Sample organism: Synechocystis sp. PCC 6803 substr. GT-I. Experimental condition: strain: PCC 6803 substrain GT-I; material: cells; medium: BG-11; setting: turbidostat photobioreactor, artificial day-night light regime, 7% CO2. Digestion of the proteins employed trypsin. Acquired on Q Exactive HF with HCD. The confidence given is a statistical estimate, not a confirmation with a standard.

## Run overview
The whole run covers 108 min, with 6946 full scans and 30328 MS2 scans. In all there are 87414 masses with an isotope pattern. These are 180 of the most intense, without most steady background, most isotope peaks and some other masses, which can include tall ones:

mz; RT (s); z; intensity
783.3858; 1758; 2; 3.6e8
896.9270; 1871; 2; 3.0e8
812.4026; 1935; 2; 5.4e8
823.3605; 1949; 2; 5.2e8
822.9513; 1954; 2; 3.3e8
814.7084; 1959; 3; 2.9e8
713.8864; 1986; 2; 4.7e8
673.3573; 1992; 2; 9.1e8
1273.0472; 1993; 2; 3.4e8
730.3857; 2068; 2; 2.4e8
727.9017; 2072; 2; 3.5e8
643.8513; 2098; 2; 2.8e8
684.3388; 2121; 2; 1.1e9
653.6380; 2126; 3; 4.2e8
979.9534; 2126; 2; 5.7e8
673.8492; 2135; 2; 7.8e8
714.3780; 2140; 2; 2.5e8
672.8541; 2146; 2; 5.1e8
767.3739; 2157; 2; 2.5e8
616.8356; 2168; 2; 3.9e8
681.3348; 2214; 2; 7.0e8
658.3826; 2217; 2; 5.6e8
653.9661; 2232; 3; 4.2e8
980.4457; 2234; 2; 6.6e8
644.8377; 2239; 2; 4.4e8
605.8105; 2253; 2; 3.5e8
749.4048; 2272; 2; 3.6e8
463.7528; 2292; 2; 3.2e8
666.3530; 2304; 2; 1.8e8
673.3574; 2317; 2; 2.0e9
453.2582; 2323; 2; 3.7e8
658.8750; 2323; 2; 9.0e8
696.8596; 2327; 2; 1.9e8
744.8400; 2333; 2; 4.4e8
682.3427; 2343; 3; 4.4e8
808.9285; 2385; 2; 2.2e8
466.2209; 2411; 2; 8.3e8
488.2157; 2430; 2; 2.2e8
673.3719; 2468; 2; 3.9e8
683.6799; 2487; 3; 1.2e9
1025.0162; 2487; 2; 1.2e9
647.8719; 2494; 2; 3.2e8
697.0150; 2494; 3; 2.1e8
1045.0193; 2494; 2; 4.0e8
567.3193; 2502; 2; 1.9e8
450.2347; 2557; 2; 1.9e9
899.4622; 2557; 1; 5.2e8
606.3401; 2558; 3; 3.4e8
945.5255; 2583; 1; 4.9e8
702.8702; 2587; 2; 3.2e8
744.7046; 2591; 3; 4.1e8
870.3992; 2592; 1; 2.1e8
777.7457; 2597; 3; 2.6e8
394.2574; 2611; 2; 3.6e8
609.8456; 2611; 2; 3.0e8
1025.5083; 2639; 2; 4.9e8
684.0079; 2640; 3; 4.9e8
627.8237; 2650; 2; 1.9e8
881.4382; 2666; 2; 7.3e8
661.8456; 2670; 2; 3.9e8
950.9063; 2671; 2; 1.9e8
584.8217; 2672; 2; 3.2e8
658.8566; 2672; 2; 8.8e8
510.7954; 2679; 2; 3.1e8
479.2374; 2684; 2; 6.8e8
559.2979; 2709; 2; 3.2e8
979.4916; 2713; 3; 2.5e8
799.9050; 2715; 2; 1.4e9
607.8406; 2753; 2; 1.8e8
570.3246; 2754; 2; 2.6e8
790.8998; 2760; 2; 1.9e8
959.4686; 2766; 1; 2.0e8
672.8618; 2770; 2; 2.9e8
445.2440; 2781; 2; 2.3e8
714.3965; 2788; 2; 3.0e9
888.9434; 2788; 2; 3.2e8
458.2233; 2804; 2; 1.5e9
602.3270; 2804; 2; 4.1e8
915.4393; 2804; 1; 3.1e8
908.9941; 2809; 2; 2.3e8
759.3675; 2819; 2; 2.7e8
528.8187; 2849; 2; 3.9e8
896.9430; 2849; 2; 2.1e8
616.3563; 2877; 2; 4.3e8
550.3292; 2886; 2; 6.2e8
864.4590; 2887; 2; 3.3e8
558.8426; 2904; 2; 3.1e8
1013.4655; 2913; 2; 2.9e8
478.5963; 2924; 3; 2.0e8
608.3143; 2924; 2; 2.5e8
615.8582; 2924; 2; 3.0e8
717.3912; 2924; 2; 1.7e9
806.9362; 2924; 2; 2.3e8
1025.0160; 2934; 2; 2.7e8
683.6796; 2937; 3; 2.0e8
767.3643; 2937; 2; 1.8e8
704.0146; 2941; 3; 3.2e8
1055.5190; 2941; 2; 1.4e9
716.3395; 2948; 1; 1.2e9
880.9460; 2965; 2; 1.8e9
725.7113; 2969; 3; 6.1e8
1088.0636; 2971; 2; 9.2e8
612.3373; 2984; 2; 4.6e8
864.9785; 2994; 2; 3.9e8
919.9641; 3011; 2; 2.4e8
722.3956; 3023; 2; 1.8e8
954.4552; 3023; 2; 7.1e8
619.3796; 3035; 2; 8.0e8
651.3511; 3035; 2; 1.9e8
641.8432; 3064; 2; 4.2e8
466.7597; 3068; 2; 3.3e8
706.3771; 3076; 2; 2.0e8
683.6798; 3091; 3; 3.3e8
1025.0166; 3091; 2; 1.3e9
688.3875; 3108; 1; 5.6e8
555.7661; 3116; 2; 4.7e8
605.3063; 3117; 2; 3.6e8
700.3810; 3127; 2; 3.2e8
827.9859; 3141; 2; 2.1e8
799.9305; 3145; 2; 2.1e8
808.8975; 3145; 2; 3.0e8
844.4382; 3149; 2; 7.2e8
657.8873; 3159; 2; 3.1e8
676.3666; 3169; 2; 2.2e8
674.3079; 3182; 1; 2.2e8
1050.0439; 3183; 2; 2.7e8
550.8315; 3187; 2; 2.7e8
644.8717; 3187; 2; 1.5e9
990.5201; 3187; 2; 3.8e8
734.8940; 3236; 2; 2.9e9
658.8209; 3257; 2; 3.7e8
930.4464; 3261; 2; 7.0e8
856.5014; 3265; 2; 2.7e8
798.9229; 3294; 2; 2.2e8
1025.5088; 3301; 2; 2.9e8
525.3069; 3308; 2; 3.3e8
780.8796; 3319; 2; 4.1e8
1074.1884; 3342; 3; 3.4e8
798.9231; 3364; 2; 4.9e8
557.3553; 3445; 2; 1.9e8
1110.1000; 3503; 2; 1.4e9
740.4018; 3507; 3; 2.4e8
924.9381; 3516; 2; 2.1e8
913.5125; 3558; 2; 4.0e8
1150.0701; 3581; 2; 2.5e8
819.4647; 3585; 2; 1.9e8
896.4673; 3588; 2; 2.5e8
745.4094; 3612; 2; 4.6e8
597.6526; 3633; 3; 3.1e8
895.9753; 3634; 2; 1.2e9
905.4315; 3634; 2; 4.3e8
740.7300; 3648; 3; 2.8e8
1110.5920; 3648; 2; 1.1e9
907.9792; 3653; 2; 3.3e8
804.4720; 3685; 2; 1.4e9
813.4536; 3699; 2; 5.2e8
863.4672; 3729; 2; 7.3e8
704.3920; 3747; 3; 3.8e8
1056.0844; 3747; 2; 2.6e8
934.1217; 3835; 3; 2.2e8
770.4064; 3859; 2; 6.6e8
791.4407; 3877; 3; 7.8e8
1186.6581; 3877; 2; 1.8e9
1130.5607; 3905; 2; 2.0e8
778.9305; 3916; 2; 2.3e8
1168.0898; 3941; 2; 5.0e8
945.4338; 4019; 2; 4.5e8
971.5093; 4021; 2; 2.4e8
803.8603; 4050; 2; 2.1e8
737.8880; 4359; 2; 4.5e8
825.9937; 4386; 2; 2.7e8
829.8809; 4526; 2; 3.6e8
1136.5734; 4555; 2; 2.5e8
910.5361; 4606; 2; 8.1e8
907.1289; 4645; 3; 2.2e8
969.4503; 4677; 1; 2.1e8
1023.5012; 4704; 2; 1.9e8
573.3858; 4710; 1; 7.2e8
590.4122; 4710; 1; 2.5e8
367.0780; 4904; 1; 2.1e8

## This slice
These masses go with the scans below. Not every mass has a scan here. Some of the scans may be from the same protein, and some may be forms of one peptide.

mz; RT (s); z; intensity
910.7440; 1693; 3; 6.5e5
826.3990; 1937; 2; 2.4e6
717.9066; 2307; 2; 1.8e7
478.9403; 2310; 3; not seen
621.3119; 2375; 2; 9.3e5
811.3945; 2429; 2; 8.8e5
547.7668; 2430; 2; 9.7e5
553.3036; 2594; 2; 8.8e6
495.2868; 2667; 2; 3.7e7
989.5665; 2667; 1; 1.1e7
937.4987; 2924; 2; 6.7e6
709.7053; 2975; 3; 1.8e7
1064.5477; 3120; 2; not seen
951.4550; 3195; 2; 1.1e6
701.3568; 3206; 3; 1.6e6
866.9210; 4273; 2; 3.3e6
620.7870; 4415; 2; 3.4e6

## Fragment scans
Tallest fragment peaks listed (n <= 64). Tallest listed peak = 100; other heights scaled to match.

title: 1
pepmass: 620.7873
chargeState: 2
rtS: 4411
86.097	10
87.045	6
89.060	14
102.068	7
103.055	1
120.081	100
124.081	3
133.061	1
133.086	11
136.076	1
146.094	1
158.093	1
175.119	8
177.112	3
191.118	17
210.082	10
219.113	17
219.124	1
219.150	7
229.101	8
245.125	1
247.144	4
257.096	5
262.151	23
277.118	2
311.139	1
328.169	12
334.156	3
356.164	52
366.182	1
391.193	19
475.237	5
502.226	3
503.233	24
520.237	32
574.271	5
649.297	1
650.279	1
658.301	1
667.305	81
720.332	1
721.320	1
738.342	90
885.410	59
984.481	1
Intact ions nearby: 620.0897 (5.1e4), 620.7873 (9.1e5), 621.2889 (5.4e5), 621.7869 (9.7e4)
Fragment matches: y_1 (175.119), y_2 (262.151), y_3 (391.193), y_4 (520.237), y_5 (667.305), y_5^2+ (334.156), y_6 (738.342), y_7 (885.410), y_8 (984.481), b_2 (257.096), b_3 (356.164), b_4 (503.233), b_5 (574.271), y_1-NH3 (158.093), y_2-NH3 (245.125), y_4-H2O (502.226), y_5-H2O (649.297), y_5-NH3 (650.279), y_6-H2O (720.332), y_6-NH3 (721.320), a_2 (229.101), a_3 (328.169), a_4 (475.237), internal-FA-CO (191.118), internal-FA (219.113), internal-VF-CO (219.150), internal-VF (247.144), internal-FE (277.118), internal-FAF (366.182), imm. L/I (86.097), imm. F (120.081)
Top candidate: C(pyrocam)LVFAFEESR, probability 0.75; else another sequence or form, probability 0.25
Protein: Circadian clock protein KaiC3 (kaiC3, P74503), if the peptide is right

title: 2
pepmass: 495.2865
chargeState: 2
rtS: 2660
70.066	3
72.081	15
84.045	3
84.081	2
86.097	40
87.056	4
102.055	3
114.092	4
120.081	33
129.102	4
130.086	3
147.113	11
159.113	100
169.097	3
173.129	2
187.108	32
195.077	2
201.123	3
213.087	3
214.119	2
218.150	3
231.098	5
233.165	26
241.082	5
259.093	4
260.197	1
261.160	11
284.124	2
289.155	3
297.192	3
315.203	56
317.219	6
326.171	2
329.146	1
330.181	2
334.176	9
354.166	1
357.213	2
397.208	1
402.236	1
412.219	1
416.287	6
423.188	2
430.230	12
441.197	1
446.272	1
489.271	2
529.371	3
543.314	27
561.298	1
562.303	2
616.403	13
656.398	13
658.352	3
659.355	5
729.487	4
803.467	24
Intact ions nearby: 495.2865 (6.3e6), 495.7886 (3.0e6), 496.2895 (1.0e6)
Fragment matches: y_1 (147.113), y_2 (218.150), y_3 (315.203), y_4 (430.230), y_5 (543.314), y_6 (656.398), y_7 (803.467), y_7^2+ (402.236), b_2 (187.108), b_3 (334.176), y_1-H2O (129.102), y_1-NH3 (130.086), y_2-NH3 (201.123), y_3-H2O (297.192), y_4-H2O (412.219), b_2-H2O (169.097), a_2 (159.113), internal-DP (213.087), internal-FI-CO (233.165), internal-FI (261.160), internal-DPA (284.124), internal-IDP (326.171), internal-IDPA (397.208), internal-FIID (489.271), imm. P (70.066), imm. V (72.081), imm. K-NH3 (84.081), imm. L/I (86.097), imm. F (120.081)
Top candidate: SVFIIDPAK, probability 0.99
Protein: Rehydrin (slr1198, P73348)

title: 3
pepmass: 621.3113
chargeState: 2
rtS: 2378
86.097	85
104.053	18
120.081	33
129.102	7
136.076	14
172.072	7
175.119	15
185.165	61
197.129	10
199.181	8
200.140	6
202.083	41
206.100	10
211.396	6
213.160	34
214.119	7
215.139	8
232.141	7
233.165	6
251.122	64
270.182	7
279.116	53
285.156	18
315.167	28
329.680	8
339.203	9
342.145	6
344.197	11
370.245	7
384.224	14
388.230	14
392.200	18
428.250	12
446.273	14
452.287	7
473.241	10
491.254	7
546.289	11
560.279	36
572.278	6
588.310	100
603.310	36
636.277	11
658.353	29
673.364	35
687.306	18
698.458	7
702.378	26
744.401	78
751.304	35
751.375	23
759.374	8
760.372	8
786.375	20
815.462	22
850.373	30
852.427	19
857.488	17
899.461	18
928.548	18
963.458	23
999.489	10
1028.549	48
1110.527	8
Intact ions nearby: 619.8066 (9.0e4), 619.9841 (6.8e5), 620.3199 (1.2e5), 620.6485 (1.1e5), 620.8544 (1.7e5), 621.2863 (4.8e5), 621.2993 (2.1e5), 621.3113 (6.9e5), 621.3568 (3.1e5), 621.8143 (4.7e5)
Fragment matches: y_1 (175.119), y_2 (232.141), y_6 (588.310), b_2 (215.139), b_4 (491.254), b_6 (751.375), y_10-H2O (1110.527), b_2-H2O (197.129), b_3-H2O (344.197), b_4-H2O (473.241), imm. L/I (86.097), imm. F (120.081), imm. Y (136.076)
Top candidate: LTFT(fo)YPASTGR, probability 0.60; else (fo)-LTFTYPASTGR, probability 0.15; else LT(fo)FTYPASTGR, probability 0.10; else another sequence or form, probability 0.15
The doubt is over which residue is modified.
Protein: Rehydrin (slr1198, P73348)

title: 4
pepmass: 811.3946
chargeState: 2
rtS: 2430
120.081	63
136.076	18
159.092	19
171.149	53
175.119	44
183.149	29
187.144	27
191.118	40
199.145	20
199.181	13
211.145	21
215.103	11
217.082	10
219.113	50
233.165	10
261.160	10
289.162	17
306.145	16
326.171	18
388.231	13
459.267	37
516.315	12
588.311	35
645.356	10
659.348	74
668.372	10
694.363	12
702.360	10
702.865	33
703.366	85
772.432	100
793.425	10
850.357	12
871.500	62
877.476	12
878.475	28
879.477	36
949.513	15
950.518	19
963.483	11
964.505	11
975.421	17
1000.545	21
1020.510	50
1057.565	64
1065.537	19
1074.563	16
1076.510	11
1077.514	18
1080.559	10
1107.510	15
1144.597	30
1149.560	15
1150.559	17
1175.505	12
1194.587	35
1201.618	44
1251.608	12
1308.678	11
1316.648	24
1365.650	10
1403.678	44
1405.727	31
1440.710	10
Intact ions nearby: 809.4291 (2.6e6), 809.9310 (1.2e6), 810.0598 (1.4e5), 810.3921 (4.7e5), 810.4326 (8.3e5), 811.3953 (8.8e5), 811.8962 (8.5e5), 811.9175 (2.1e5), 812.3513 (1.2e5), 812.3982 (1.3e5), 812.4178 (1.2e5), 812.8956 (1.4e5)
Fragment matches: y_1 (175.119), y_2 (289.162), y_3 (388.231), y_4 (459.267), y_5 (588.311), y_6 (659.348), y_7 (772.432), y_8 (871.500), y_9 (1000.545), y_10 (1057.565), y_11 (1144.597), y_12 (1201.618), y_13 (1316.648), y_14 (1403.678), b_2 (219.113), b_3 (306.145), b_9 (850.357), a_2 (191.118), imm. F (120.081)
Top candidate: FASDGSGEVLAEAVNR, probability 0.99
Protein: Phytochrome-like protein cph2 (cph2, Q55434)

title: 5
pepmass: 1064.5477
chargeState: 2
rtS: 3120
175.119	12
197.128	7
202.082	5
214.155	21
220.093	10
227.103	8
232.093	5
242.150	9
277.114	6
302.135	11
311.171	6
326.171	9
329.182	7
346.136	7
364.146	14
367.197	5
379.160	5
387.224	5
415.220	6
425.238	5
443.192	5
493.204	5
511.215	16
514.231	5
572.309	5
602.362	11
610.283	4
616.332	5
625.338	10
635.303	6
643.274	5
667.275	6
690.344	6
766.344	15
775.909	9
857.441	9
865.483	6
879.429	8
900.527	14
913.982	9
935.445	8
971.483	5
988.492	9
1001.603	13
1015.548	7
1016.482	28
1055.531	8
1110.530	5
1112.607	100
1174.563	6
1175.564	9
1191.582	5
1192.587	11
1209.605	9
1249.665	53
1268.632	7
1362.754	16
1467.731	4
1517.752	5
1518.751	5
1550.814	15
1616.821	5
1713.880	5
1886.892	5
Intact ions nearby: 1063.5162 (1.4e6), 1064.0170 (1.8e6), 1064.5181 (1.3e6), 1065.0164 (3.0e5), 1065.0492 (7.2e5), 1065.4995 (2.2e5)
Fragment matches: y_1 (175.119), y_5 (602.362), y_8 (900.527), y_9 (1015.548), y_10 (1112.607), y_11 (1249.665), y_11^2+ (625.338), y_12 (1362.754), y_14 (1550.814), y_14^2+ (775.909), y_15 (1713.880), y_15^2+ (857.441), y_16^2+ (913.982), b_3 (302.135), b_4 (415.220), b_6 (635.303), b_7 (766.344), b_8 (879.429), b_9 (1016.482), y_11-H2O^2+ (616.332), a_4 (387.224), a_9 (988.492), internal-NLT-H2O (311.171), internal-NLT (329.182)
Top candidate: VSDLYGMIHPN(deam)ALNNLTVR, probability 0.95
Protein: Rehydrin (slr1198, P73348)

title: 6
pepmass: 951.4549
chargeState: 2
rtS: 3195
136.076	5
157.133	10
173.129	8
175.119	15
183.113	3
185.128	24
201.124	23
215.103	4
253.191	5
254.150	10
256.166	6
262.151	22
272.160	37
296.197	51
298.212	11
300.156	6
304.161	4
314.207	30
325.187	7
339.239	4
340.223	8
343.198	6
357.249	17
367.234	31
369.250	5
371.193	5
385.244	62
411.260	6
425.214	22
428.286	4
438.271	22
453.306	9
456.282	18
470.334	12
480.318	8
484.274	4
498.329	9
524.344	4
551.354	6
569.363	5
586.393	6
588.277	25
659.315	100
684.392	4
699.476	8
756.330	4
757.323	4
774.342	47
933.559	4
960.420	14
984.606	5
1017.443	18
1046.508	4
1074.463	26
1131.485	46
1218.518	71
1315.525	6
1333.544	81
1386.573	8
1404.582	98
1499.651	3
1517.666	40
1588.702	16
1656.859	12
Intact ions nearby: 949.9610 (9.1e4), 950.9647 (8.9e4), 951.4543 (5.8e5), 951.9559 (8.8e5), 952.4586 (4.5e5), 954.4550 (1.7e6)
Fragment matches: y_1 (175.119), y_2 (262.151), y_3 (425.214), y_4 (588.277), y_5 (659.315), y_6 (774.342), y_7 (960.420), y_8 (1017.443), y_9 (1074.463), y_10 (1131.485), y_11 (1218.518), y_12 (1333.544), y_13 (1404.582), y_14 (1517.666), y_15 (1588.702), b_2 (201.124), b_3 (314.207), b_4 (385.244), b_5 (498.329), b_6 (569.363), b_7 (684.392), y_6-H2O (756.330), y_12-H2O (1315.525), y_13-H2O (1386.573), y_14-H2O (1499.651), b_2-H2O (183.113), b_3-H2O (296.197), b_4-H2O (367.234), b_5-H2O (480.318), b_6-H2O (551.354), a_2 (173.129), a_4 (357.249), a_5 (470.334), internal-LA-CO (157.133), internal-LA (185.128), internal-SLA-H2O (254.150), internal-ALA (256.166), internal-SLA (272.160), internal-LAL (298.212), internal-LAD (300.156), internal-LALA (369.250), internal-ALAD (371.193), imm. Y (136.076)
Top candidate: LSLALADSGGGWN(deam)AYYSR, probability 0.99
Protein: N-acetylmuramoyl-L-alanine amidase (amiA, P73736)

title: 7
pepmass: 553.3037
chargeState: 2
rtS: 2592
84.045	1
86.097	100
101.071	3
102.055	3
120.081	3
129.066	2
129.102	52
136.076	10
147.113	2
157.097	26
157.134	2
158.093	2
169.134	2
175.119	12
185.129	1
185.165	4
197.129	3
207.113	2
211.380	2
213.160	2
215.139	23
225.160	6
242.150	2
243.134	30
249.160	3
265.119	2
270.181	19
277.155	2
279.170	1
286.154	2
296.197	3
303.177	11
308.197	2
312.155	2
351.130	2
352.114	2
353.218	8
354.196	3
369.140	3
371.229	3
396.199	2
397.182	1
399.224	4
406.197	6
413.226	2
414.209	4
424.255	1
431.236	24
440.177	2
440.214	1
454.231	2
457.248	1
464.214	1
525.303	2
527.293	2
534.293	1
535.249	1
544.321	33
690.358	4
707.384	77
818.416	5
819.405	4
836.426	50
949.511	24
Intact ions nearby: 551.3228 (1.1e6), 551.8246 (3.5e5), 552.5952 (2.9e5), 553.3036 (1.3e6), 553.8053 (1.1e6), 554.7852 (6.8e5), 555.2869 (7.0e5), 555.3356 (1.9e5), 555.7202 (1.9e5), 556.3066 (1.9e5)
Fragment matches: y_1 (175.119), y_2 (303.177), y_3 (431.236), y_4 (544.321), y_5 (707.384), y_5^2+ (354.196), y_6 (836.426), y_7 (949.511), b_2 (157.097), b_3 (270.181), b_4 (399.224), y_1-NH3 (158.093), y_2-NH3 (286.154), y_3-H2O (413.226), y_3-NH3 (414.209), y_4-NH3 (527.293), y_5-NH3 (690.358), y_6-H2O (818.416), y_6-NH3 (819.405), a_2 (129.102), a_4 (371.229), internal-VL-CO (185.165), internal-VL (213.160), internal-LE-CO (215.139), internal-LQ (242.150), internal-LE (243.134), internal-YL-CO (249.160), internal-YL (277.155), internal-LEY (406.197), imm. E-H2O (84.045), imm. L/I (86.097), imm. Q (101.071), imm. E (102.055), imm. Y (136.076)
Top candidate: GVLEYLQQR, probability 0.99
Protein: N-acetylmuramoyl-L-alanine amidase (amiA, P73736)

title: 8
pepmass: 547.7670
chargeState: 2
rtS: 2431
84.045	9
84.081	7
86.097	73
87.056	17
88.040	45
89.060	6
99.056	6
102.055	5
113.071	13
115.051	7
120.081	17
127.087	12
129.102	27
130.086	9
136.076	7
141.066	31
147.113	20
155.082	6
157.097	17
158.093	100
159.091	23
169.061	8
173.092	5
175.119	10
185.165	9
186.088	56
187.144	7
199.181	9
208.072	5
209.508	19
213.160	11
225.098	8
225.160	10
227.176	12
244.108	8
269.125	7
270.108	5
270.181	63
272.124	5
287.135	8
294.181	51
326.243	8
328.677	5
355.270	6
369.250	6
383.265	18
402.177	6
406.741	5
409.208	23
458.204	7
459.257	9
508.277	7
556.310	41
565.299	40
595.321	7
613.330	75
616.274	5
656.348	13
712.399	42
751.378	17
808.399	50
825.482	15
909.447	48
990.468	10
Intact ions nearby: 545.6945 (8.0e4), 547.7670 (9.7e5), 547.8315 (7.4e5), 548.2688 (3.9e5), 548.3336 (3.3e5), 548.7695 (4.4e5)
Fragment matches: y_1 (147.113), y_2 (294.181), y_3 (409.208), y_4 (508.277), y_5 (565.299), y_6 (751.378), y_7 (808.399), y_8 (909.447), b_2 (186.088), b_3 (287.135), y_1-H2O (129.102), y_1-NH3 (130.086), b_2-NH3 (169.061), b_3-H2O (269.125), b_3-NH3 (270.108), a_1 (87.056), a_2 (158.093), internal-AT-H2O (155.082), internal-AT (173.092), internal-GW (244.108), internal-GVD (272.124), internal-TGWG (402.177), internal-WGVD (458.204), imm. K-NH3 (84.081), imm. D (88.040), imm. F (120.081), imm. W (159.091)
Top candidate: NATGWGVDFK, probability 0.99
Protein: Circadian clock protein KaiC3 (kaiC3, P74503)
Likely also present: GVLLVGPPGTGK/2 at m/z 547.83, with b_2 (157.097), b_3 (270.181), b_4 (383.265), y_5 (459.257), y_6 (556.310), y_7 (613.330), y_8 (712.399), y_9 (825.482)

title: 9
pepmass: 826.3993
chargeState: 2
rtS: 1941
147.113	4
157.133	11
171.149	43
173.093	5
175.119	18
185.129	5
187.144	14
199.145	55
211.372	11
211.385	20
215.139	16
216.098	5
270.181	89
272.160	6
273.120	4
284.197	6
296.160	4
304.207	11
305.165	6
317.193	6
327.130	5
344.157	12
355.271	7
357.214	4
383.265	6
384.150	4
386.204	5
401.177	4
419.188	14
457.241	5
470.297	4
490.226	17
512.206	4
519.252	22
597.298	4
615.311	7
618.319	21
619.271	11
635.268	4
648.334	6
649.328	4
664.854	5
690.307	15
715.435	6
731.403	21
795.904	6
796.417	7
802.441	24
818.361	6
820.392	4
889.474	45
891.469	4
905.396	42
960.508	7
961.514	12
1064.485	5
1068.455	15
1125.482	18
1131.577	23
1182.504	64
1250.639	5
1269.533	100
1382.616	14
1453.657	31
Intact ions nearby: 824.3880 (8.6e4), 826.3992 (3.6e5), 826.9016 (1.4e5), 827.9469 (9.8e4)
Fragment matches: none
Top candidate: unknown

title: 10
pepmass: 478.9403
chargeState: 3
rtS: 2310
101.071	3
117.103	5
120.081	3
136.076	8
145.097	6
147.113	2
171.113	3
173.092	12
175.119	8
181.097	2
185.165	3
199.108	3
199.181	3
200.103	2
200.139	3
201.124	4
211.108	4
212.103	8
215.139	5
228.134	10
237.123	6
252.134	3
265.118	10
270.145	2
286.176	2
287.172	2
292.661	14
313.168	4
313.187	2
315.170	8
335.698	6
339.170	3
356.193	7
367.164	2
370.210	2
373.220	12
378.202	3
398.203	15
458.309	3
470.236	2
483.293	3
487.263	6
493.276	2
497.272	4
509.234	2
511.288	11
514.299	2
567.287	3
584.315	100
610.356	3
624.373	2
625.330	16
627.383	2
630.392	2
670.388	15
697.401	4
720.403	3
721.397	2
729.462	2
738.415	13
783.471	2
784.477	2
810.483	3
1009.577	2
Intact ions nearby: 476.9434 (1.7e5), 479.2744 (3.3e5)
Fragment matches: y_1 (175.119), y_3 (373.220), y_4 (487.263), y_5 (584.315), y_5^2+ (292.661), y_6 (697.401), y_7 (810.483), y_9 (1009.577), b_2 (228.134), b_5 (497.272), b_6 (625.330), b_7 (738.415), y_3-NH3 (356.193), y_4-NH3 (470.236), y_5-NH3 (567.287), b_2-NH3 (211.108), b_7-H2O (720.403), a_2 (200.139), internal-PT-CO (171.113), internal-PT-H2O (181.097), internal-PT (199.108), internal-AQ (200.103), internal-PN (212.103), internal-PTA-H2O (252.134), internal-PTA (270.145), internal-AQL (313.187), internal-QPTA (398.203), internal-PTAQL (511.288), internal-PTAQLI (624.373), imm. Q (101.071)
Top candidate: VQPTAQLIPNPTR, probability 0.99
Protein: N-acetylmuramoyl-L-alanine amidase (amiA, P73736)
Likely also present: TALPDAVLR/2 at m/z 478.28, with b_2 (173.092), b_3 (286.176), y_4 (458.309), y_6 (670.388), y_7 (783.471)

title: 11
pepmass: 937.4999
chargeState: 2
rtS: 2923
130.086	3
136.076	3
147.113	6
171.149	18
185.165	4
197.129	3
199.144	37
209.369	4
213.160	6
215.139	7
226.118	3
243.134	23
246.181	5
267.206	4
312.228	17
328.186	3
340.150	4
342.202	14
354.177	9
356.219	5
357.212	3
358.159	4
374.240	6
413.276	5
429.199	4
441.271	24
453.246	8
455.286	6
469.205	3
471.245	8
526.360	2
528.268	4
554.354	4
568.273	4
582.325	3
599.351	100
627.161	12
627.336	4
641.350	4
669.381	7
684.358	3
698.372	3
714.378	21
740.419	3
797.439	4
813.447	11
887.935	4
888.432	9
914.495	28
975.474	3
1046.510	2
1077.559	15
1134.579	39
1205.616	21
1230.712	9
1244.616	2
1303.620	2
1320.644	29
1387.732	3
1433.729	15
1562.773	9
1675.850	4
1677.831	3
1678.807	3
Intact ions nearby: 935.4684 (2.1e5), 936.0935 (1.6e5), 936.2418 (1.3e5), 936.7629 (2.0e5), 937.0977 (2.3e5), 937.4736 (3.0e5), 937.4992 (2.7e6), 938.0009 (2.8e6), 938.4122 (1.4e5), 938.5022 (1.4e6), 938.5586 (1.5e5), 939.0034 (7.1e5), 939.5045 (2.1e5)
Fragment matches: y_1 (147.113), y_2 (246.181), y_3 (374.240), y_5 (599.351), y_6 (714.378), y_7 (813.447), y_8 (914.495), y_9 (1077.559), y_10 (1134.579), y_11 (1205.616), y_12 (1320.644), y_13 (1433.729), y_14 (1562.773), y_15 (1675.850), b_2 (199.144), b_3 (312.228), b_4 (441.271), b_5 (554.354), b_6 (669.381), b_7 (740.419), b_8 (797.439), y_1-NH3 (130.086), y_3-NH3 (357.212), y_5-NH3 (582.325), y_12-NH3 (1303.620), a_2 (171.149), a_4 (413.276), a_5 (526.360), internal-VI-CO (185.165), internal-VI (213.160), internal-IE-CO (215.139), internal-PQ (226.118), internal-IE (243.134), internal-ELD-H2O (340.150), internal-VIE (342.202), internal-PQQ (354.177), internal-IEL (356.219), internal-ELD (358.159), internal-ELDA (429.199), internal-PQQV (453.246), internal-VIEL (455.286), internal-DPQQ (469.205), internal-IELD (471.245), imm. Y (136.076)
Top candidate: VVIELDAGYTVDPQQVK, probability 0.99
Protein: N-acetylmuramoyl-L-alanine amidase (amiA, P73736)

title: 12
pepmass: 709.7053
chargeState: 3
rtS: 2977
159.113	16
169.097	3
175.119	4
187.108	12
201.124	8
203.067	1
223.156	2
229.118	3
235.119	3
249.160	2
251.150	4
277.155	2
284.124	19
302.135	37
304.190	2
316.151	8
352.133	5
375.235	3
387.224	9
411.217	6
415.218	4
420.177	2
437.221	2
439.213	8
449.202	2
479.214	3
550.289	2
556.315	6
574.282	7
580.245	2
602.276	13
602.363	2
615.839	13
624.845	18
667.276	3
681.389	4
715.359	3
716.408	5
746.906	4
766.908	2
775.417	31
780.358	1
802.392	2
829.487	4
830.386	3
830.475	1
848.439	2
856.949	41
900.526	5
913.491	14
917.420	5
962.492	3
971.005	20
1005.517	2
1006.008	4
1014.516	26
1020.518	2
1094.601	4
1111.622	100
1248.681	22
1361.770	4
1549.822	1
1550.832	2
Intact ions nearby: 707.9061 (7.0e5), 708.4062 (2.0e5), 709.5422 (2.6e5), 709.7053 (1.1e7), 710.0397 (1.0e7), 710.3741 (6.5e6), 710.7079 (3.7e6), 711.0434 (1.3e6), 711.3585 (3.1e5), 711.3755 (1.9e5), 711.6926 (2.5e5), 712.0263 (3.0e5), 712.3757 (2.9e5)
Relative to scan 5, the neutral mass is about 0.99 Da lighter. Shared peaks include that scan's b_3, b_4, y_1, y_5 and y_8. Shifted by that mass, divided by the ion's charge: scan 5's y_10 to 1111.622, y_11 to 1248.681, y_11^2+ to 624.845, y_12 to 1361.770, y_14 to 1549.822.
Fragment matches: y_1 (175.119), y_3 (375.235), y_5 (602.363), y_6 (716.408), y_7 (829.487), y_8 (900.526), y_10 (1111.622), y_10^2+ (556.315), y_11 (1248.681), y_11^2+ (624.845), y_12 (1361.770), y_12^2+ (681.389), y_13^2+ (746.906), y_14 (1549.822), y_14^2+ (775.417), y_15^2+ (856.949), y_16^2+ (913.491), y_17^2+ (971.005), y_18^2+ (1014.516), b_2 (187.108), b_3 (302.135), b_4 (415.218), y_10-NH3 (1094.601), y_11-H2O^2+ (615.839), y_14-NH3^2+ (766.908), y_15-NH3^2+ (848.439), y_17-NH3^2+ (962.492), y_18-H2O^2+ (1005.517), y_18-NH3^2+ (1006.008), b_2-H2O (169.097), b_3-H2O (284.124), a_2 (159.113), a_4 (387.224), internal-TV (201.124), internal-SD (203.067), internal-IH-CO (223.156), internal-DL (229.118), internal-HP (235.119), internal-LY-CO (249.160), internal-IH (251.150), internal-LY (277.155), internal-SDL (316.151), internal-YGM (352.133), internal-GMIH (439.213), internal-DLYG (449.202), internal-SDLY (479.214)
Top candidate: VSDLYGMIHPNALNNLTVR, probability 0.99
Protein: Rehydrin (slr1198, P73348)

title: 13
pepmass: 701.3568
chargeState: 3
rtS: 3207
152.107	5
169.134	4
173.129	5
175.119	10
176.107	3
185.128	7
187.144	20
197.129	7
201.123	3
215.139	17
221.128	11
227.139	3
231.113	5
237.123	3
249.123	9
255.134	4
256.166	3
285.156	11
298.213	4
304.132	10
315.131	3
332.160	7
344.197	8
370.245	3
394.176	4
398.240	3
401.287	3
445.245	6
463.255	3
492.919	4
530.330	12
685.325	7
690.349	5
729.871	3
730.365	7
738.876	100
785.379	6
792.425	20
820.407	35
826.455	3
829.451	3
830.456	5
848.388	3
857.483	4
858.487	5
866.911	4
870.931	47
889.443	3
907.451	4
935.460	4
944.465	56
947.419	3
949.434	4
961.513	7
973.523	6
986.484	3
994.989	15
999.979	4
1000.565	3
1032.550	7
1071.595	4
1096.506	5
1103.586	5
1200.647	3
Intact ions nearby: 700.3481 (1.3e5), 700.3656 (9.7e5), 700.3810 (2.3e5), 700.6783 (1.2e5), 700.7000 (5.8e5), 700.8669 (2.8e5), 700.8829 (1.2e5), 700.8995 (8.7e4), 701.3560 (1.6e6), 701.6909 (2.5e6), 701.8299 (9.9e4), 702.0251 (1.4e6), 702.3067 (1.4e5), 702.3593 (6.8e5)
Fragment matches: y_1 (175.119), y_3 (401.287), y_4 (530.330), y_6 (792.425), y_7 (907.451), y_12^2+ (690.349), y_13^2+ (738.876), y_14^2+ (820.407), y_15^2+ (870.931), y_16^2+ (944.465), y_17^2+ (994.989), b_2 (215.139), b_4 (463.255), y_7-H2O (889.443), y_13-H2O^2+ (729.871), y_13-NH3^2+ (730.365), y_16-H2O^2+ (935.460), y_17-NH3^2+ (986.484), b_2-H2O (197.129), b_3-H2O (344.197), b_4-H2O (445.245), a_2 (187.144), internal-TF-CO (221.128), internal-TF-H2O (231.113), internal-TF (249.123), internal-YPA (332.160)
Top candidate: LTFTYPASTGRN(deam)FDEILR, probability 0.99
Protein: Rehydrin (slr1198, P73348)

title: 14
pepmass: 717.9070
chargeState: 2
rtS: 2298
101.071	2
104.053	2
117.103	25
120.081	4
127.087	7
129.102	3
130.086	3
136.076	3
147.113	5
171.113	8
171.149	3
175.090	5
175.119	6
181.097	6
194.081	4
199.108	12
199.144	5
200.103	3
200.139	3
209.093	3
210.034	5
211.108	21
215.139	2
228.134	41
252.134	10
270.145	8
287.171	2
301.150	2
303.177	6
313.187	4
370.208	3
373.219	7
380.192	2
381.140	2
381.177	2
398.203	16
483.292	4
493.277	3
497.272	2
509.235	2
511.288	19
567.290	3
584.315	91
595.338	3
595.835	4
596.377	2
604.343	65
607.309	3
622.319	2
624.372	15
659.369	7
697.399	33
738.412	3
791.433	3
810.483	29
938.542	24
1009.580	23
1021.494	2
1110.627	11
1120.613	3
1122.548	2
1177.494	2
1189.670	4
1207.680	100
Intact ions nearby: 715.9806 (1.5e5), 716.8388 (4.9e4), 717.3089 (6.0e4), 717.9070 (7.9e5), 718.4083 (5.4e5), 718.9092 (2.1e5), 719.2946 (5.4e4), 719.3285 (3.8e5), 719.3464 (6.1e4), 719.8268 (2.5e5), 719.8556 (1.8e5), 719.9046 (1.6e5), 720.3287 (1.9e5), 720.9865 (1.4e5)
Same neutral mass as scan 10, at another charge and at about the same time. The peaks in common include that scan's b_5, b_7, y_1, y_3, y_5, y_6, y_7 and y_9.
Fragment matches: y_1 (175.119), y_3 (373.219), y_5 (584.315), y_6 (697.399), y_7 (810.483), y_8 (938.542), y_9 (1009.580), y_10 (1110.627), y_11 (1207.680), y_11^2+ (604.343), b_2 (228.134), b_5 (497.272), b_7 (738.412), y_5-NH3 (567.290), y_11-H2O (1189.670), y_11-H2O^2+ (595.338), y_11-NH3^2+ (595.835), y_12-H2O^2+ (659.369), b_2-NH3 (211.108), a_2 (200.139), internal-PT-CO (171.113), internal-PT-H2O (181.097), internal-PT (199.108), internal-AQ (200.103), internal-PTA-H2O (252.134), internal-PTA (270.145), internal-TAQ (301.150), internal-AQL (313.187), internal-QPTA (398.203), internal-PTAQL (511.288), internal-PTAQLI (624.372), imm. Q (101.071)
Top candidate: VQPTAQLIPNPTR, probability 0.99
Protein: N-acetylmuramoyl-L-alanine amidase (amiA, P73736)

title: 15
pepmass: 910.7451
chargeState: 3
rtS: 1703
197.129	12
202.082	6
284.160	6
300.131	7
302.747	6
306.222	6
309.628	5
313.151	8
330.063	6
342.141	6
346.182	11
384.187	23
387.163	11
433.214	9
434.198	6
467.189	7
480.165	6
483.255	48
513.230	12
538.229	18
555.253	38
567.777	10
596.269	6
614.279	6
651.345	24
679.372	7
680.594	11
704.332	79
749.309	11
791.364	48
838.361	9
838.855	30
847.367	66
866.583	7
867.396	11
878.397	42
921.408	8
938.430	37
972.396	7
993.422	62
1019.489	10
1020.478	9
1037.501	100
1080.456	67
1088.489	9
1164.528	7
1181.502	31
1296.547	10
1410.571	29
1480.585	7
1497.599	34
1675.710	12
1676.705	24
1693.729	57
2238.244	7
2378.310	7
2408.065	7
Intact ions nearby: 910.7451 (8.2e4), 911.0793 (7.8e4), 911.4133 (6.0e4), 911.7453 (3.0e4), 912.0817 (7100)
Fragment matches: y_3 (346.182), y_4 (433.214), y_7 (704.332), y_8 (791.364), y_9 (878.397), y_10 (993.422), y_11 (1080.456), y_12 (1181.502), y_14 (1410.571), y_15 (1497.599), y_15^2+ (749.309), y_17 (1693.729), y_17^2+ (847.367), y_23^2+ (1088.489), b_3 (202.082), b_5 (387.163), b_7 (555.253), b_11 (867.396), b_12 (938.430), b_13 (1037.501), y_15-NH3 (1480.585), y_17-H2O (1675.710), y_17-NH3 (1676.705), y_17-H2O^2+ (838.361), y_17-NH3^2+ (838.855), b_6-NH3 (467.189), b_7-NH3 (538.229), b_12-NH3 (921.408), b_13-H2O (1019.489), b_13-NH3 (1020.478), internal-VP (197.129), internal-PVS (284.160), internal-GGAN (300.131), internal-APGS (313.151), internal-PGSAA (384.187), internal-PGSAAV (483.255), internal-PVSNN(deam) (513.230), internal-PVSNN(deam)T (614.279)
Top candidate: SGGANPAPGSAAVPVSNN(deam)TSN(deam)SSPSSSGNR, probability 0.65; else SGGANPAPGSAAVPVSN(deam)NTSN(deam)SSPSSSGNR, probability 0.30
The doubt is over which residue is modified.
Protein: N-acetylmuramoyl-L-alanine amidase (amiA, P73736)

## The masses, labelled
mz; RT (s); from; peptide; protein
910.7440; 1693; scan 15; SGGANPAPGSAAVPVSNN(deam)TSN(deam)SSPSSSGNR (site uncertain); amiA
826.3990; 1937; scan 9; unknown; -
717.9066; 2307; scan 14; VQPTAQLIPNPTR; amiA
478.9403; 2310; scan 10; VQPTAQLIPNPTR; amiA
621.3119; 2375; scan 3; LTFT(fo)YPASTGR (site uncertain); Rehydrin (P73348)
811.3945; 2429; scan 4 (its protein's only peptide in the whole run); FASDGSGEVLAEAVNR; cph2 (rests on one peptide)
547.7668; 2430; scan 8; NATGWGVDFK; kaiC3
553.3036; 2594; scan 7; GVLEYLQQR; amiA
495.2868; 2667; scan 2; SVFIIDPAK; Rehydrin (P73348)
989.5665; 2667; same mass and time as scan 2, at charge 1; SVFIIDPAK; Rehydrin (P73348)
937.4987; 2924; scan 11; VVIELDAGYTVDPQQVK; amiA
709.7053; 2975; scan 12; VSDLYGMIHPNALNNLTVR; Rehydrin (P73348)
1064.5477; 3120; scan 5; VSDLYGMIHPN(deam)ALNNLTVR; Rehydrin (P73348)
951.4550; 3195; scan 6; LSLALADSGGGWN(deam)AYYSR; amiA
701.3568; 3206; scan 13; LTFTYPASTGRN(deam)FDEILR; Rehydrin (P73348)
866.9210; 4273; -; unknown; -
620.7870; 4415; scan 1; C(pyrocam)LVFAFEESR (uncertain); kaiC3, if the peptide is right

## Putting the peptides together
- Scans 2, 3, 5, 12 and 13: 4 peptides of Rehydrin (slr1198, P73348). These scans cover residues 104-131 and 135-152 of its 211 residues.
- Scans 6, 7, 10, 11, 14 and 15: 5 peptides of N-acetylmuramoyl-L-alanine amidase (amiA, P73736). These scans cover residues 46-58, 96-112, 236-253, 268-297 and 641-649 of its 649 residues.